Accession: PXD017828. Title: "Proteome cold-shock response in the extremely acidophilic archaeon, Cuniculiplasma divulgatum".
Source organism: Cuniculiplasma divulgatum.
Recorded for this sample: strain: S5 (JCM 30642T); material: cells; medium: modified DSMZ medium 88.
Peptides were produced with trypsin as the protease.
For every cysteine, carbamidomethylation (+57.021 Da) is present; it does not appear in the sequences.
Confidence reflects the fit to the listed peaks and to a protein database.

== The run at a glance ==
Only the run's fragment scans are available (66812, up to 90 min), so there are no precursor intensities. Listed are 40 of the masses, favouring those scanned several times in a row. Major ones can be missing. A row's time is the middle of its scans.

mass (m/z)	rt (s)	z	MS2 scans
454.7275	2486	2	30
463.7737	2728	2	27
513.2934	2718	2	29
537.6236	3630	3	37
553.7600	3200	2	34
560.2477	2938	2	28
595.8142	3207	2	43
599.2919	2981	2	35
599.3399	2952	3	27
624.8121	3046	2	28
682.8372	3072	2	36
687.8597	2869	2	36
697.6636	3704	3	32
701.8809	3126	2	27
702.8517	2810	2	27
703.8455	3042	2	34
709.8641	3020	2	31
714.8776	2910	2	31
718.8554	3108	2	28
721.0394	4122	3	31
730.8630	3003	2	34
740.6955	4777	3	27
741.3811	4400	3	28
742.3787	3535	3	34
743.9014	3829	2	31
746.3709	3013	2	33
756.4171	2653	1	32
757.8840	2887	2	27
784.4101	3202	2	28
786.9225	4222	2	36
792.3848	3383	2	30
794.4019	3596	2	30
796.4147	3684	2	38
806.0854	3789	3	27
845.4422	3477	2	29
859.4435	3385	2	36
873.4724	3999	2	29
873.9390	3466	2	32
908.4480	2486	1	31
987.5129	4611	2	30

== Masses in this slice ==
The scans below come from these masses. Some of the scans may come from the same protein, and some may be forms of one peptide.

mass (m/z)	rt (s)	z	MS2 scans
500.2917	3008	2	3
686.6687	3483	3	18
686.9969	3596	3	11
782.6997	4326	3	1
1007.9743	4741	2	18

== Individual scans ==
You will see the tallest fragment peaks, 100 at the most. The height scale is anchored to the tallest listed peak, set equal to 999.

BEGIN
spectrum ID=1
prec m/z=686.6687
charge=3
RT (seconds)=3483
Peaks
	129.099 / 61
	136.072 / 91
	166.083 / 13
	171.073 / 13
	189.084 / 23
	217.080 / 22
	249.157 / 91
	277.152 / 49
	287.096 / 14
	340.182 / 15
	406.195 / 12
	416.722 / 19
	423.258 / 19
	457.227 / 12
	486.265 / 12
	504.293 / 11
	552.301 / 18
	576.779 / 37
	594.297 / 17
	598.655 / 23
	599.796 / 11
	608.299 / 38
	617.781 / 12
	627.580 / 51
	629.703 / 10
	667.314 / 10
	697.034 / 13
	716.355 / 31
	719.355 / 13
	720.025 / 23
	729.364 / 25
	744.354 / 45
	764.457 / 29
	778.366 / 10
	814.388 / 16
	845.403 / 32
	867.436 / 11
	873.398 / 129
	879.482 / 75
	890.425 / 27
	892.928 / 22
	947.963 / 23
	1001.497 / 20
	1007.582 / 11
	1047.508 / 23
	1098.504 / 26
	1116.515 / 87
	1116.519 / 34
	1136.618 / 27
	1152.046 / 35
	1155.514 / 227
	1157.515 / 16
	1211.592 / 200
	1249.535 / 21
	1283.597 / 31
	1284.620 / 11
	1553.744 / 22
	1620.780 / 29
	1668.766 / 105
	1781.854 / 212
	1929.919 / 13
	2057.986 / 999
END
ID: YLIDNGVKPEDFNSFGSR, probability 90%
From: aconitate hydratase (CPM_0277, A0A1R4A5B9)
Fragment matches:
m/z 249.157: a(2)
m/z 277.152: b(2)
m/z 667.314: y(6)
m/z 744.354: b(13)-H2O²⁺
m/z 814.388: y(7)
m/z 890.425: b(16)-NH3²⁺
m/z 947.963: y(17)²⁺
m/z 1155.514: y(10)
m/z 1283.597: y(11)
m/z 1553.744: y(14)
m/z 1668.766: y(15)
m/z 1781.854: y(16)
m/z 2057.986: precursor

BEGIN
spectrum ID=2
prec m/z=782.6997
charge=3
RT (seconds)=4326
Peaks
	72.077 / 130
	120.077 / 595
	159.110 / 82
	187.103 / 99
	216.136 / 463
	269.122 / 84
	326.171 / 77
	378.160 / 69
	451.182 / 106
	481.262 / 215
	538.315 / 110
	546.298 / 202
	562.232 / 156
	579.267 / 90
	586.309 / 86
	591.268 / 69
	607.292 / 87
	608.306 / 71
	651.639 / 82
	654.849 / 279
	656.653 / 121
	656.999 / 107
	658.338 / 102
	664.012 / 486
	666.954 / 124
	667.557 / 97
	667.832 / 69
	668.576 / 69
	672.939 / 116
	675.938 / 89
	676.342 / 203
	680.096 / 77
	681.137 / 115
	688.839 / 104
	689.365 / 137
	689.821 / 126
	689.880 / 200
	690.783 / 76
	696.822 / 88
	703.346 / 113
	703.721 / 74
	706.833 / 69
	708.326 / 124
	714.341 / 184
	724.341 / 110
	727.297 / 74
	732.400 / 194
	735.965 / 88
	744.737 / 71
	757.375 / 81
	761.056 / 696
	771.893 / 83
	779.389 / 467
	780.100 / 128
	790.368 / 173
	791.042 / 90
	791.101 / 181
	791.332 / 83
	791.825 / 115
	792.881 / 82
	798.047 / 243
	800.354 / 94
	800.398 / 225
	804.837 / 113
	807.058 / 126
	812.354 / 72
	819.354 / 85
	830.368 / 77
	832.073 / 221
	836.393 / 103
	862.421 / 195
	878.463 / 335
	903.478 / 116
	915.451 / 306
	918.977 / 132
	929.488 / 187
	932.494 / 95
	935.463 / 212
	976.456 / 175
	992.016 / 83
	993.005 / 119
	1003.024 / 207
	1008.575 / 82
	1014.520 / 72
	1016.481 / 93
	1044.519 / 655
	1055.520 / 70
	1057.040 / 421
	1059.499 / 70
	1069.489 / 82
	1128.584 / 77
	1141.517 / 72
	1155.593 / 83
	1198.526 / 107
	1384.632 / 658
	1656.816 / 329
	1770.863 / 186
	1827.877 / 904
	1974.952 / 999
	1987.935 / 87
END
ID: unassigned

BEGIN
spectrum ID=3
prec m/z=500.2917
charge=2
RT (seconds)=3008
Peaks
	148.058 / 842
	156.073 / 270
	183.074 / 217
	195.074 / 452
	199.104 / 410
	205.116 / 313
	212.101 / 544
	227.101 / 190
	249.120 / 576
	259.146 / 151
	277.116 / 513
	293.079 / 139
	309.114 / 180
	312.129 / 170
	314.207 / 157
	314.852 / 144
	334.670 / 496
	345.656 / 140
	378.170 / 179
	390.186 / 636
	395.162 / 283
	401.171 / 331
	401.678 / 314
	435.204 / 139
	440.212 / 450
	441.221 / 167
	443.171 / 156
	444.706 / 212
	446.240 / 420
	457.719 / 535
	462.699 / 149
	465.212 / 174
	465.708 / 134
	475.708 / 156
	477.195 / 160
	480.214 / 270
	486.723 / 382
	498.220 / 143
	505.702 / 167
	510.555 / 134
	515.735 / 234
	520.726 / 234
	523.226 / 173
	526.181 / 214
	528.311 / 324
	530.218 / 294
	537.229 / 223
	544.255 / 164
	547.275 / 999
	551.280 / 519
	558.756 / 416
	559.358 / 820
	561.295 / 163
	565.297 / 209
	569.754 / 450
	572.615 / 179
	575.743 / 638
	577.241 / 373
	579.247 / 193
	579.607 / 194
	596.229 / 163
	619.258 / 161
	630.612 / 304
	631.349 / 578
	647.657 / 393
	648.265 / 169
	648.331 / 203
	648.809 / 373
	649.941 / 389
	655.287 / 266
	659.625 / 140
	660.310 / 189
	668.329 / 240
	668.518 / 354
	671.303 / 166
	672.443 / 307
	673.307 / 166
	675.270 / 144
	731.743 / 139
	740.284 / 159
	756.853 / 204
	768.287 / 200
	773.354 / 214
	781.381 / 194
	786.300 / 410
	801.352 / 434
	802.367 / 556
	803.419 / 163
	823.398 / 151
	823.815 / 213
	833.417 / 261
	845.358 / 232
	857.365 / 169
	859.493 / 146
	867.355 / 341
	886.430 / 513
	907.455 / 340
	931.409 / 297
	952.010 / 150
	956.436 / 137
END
ID: ETPILTGIR, probability 85% / something unlisted, probability 15%
From: Chlorite dismutase (CSP5_1256, A0A1N5V7H3)
Fragment matches:
m/z 559.358: y(5)
m/z 672.443: y(6)

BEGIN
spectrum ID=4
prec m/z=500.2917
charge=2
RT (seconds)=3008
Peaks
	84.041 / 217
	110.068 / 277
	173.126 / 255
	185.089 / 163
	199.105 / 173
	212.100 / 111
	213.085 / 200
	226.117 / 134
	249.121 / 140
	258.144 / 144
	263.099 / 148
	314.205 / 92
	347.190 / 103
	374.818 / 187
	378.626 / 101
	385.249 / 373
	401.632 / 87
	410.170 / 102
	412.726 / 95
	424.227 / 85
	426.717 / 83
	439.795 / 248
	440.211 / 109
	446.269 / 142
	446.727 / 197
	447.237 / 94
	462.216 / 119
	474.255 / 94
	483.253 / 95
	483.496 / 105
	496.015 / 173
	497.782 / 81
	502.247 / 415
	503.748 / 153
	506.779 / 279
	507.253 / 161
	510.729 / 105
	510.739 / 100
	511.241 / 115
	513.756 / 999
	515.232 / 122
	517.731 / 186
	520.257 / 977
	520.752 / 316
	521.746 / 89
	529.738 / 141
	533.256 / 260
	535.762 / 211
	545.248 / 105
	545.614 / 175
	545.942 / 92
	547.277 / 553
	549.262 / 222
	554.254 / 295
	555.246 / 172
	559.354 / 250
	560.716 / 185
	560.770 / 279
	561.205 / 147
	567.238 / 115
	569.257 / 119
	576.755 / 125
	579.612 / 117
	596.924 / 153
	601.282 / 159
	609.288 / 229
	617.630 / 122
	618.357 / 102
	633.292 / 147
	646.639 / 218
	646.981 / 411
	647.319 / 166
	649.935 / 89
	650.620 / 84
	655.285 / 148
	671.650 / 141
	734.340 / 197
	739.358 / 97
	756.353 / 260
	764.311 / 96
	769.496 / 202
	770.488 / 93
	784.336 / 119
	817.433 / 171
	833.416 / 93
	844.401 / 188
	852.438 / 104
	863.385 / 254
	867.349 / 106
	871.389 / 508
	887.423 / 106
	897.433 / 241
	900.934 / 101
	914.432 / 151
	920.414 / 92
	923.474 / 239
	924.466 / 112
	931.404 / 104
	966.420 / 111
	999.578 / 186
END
ID: ETPILTGIR, probability 90%
From: Chlorite dismutase (CSP5_1256, A0A1N5V7H3)
Fragment matches:
m/z 213.085: b(2)-H2O
m/z 385.249: y(7)²⁺
m/z 446.269: y(4)
m/z 559.354: y(5)
m/z 769.496: y(7)
m/z 999.578: precursor

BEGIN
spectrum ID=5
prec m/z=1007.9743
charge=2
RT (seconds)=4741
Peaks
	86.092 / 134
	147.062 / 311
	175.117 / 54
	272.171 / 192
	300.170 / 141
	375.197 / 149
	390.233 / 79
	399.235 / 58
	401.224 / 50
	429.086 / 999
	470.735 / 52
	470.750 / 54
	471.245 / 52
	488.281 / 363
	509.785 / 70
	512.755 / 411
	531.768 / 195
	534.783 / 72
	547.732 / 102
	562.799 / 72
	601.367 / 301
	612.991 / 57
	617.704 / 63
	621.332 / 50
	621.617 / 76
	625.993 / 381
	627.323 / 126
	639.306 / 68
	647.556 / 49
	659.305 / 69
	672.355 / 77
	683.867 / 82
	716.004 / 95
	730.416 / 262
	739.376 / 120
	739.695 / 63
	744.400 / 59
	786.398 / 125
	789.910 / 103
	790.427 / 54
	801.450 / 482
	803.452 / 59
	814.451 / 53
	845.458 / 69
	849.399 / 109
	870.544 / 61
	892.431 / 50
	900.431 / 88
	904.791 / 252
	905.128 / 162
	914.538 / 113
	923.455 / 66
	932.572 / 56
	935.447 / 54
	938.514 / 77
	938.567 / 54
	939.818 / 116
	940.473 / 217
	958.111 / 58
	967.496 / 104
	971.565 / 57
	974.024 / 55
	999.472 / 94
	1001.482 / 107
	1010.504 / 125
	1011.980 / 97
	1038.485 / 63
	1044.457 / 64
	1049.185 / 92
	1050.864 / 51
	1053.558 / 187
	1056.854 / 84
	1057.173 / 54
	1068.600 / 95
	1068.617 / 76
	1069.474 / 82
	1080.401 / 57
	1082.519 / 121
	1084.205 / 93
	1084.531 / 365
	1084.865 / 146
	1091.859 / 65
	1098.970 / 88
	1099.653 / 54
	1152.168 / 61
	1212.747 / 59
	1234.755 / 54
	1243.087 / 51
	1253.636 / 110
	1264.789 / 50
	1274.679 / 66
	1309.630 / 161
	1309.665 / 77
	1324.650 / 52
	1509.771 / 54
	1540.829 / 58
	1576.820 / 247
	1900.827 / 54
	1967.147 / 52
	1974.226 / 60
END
ID: DNFESLNIDPFSNFDLK, probability 90%
From: aconitate hydratase (CPM_0277, A0A1R4A5B9)
Fragment matches:
m/z 967.496: y(8)
m/z 999.472: precursor-NH3²⁺
m/z 1082.519: y(9)
m/z 1309.630: y(11)
m/z 1509.771: y(13)

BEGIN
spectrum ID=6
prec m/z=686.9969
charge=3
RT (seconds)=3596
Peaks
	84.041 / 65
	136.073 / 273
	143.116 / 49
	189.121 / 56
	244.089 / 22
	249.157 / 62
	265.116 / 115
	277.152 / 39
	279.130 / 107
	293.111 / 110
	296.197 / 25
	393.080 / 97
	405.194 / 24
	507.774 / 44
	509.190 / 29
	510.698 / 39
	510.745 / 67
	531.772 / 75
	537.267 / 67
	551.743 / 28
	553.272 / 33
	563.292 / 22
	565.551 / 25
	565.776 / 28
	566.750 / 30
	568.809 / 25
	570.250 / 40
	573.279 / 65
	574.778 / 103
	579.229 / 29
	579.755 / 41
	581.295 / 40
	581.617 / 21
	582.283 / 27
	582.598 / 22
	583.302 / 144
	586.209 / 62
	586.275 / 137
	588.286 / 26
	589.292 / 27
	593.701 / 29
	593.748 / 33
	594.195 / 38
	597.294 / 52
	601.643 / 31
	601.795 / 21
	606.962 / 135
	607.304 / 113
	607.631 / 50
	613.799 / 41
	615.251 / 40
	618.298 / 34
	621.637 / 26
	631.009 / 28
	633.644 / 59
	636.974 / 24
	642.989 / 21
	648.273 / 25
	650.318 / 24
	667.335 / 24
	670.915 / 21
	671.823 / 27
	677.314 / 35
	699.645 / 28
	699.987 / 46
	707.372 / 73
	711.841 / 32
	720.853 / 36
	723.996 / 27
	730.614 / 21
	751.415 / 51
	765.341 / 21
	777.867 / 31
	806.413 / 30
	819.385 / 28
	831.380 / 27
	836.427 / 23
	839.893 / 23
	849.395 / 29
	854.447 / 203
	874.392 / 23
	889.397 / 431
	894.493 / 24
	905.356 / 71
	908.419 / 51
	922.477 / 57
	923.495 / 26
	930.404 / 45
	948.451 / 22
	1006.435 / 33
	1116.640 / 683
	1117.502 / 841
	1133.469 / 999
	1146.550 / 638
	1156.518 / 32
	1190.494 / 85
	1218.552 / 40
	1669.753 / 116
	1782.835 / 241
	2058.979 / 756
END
ID: YLIDNGVKPEDFN[Deamidated]SFGSR, probability 25% / YLIDN[Deamidated]GVKPEDFNSFGSR, probability 10% / something unlisted, probability 65%
From: aconitate hydratase (CPM_0277, A0A1R4A5B9), if the peptide is right
Fragment matches for the leading candidate:
m/z 136.073: Y immonium
m/z 249.157: a(2)
m/z 277.152: b(2)
m/z 553.272: y(5)
m/z 613.799: b(11)-H2O²⁺
m/z 711.841: y(13)-H2O²⁺
m/z 720.853: y(13)²⁺
m/z 777.867: y(14)²⁺
m/z 930.404: y(8)
m/z 948.451: y(17)²⁺
m/z 1669.753: y(15)
m/z 1782.835: y(16)
m/z 2058.979: precursor

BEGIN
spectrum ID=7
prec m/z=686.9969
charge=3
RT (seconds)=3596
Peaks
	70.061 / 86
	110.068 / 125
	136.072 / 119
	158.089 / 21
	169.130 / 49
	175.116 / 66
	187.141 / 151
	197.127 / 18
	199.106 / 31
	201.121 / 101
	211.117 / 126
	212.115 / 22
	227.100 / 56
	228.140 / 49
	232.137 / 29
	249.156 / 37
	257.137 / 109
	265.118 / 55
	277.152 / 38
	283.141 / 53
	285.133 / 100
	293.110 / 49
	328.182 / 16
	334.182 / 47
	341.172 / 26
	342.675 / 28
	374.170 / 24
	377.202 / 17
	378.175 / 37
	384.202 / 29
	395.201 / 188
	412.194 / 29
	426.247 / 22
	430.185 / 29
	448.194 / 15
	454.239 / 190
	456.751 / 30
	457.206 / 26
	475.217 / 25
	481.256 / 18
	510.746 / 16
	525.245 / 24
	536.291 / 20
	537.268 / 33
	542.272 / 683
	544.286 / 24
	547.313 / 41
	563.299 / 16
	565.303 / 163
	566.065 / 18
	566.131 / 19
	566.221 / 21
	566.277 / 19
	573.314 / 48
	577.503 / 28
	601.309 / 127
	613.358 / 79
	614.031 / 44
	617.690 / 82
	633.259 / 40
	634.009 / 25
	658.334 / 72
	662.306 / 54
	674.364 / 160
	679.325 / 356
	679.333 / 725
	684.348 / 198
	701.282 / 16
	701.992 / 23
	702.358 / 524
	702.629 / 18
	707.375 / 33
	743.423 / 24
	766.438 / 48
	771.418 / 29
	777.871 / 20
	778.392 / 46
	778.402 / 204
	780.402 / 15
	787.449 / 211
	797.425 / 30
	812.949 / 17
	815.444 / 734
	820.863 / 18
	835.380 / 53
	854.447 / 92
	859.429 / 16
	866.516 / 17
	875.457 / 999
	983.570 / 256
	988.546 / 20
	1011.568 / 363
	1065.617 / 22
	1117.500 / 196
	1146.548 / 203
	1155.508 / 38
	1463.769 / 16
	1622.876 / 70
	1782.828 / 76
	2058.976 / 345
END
ID: none found

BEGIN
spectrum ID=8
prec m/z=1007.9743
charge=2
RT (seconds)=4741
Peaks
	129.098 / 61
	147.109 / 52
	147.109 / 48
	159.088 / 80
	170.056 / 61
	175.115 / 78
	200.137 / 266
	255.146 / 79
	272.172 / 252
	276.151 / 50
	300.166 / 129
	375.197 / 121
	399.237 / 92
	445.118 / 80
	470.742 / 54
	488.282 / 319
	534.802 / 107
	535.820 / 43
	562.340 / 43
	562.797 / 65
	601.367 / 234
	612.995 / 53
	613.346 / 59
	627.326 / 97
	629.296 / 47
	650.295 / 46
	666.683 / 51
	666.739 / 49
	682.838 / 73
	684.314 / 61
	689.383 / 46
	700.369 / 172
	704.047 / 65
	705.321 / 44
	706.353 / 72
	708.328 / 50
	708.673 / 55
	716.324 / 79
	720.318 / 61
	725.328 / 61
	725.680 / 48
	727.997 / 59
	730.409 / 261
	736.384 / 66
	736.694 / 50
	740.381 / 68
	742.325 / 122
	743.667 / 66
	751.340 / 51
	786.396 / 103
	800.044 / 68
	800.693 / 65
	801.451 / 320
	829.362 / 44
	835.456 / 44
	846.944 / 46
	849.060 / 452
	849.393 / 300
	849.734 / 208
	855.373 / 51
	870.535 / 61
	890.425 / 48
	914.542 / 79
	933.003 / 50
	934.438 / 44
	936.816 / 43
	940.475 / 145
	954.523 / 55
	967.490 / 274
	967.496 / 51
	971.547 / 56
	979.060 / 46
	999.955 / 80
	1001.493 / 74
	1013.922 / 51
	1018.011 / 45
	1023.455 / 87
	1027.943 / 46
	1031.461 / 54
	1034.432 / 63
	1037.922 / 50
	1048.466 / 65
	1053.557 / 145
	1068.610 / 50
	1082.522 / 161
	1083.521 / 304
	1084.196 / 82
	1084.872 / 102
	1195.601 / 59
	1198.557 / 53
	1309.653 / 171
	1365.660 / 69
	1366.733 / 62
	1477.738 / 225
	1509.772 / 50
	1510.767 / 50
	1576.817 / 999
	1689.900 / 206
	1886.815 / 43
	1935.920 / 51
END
The same precursor as scan 5 and at about the same time. Recurring here: scan 5's y(8), y(9), y(11) and y(13).
ID: DNFESLNIDPFSNFDLK, probability 90%
From: aconitate hydratase (CPM_0277, A0A1R4A5B9)
Fragment matches:
m/z 706.353: y(6)-NH3
m/z 967.490: y(8)
m/z 1048.466: b(9)
m/z 1082.522: y(9)
m/z 1195.601: y(10)
m/z 1309.653: y(11)
m/z 1509.772: y(13)
m/z 1510.767: y(13) iso1

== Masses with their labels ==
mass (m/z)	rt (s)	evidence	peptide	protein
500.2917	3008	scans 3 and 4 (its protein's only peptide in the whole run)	ETPILTGIR	Chlorite dismutase (A0A1N5V7H3) (rests on one peptide)
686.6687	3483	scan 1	YLIDNGVKPEDFNSFGSR	aconitate hydratase (A0A1R4A5B9)
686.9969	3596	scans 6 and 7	YLIDNGVKPEDFN[Deamidated]SFGSR (only a guess)	aconitate hydratase (A0A1R4A5B9), if the peptide is right
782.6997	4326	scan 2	unknown	-
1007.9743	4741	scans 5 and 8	DNFESLNIDPFSNFDLK	aconitate hydratase (A0A1R4A5B9)

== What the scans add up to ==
- Scans 1, 5 and 8: 2 peptides of aconitate hydratase (CPM_0277, A0A1R4A5B9). These scans cover residues 698-715 and 825-841 of its 895 residues. Scan 6 may belong here too.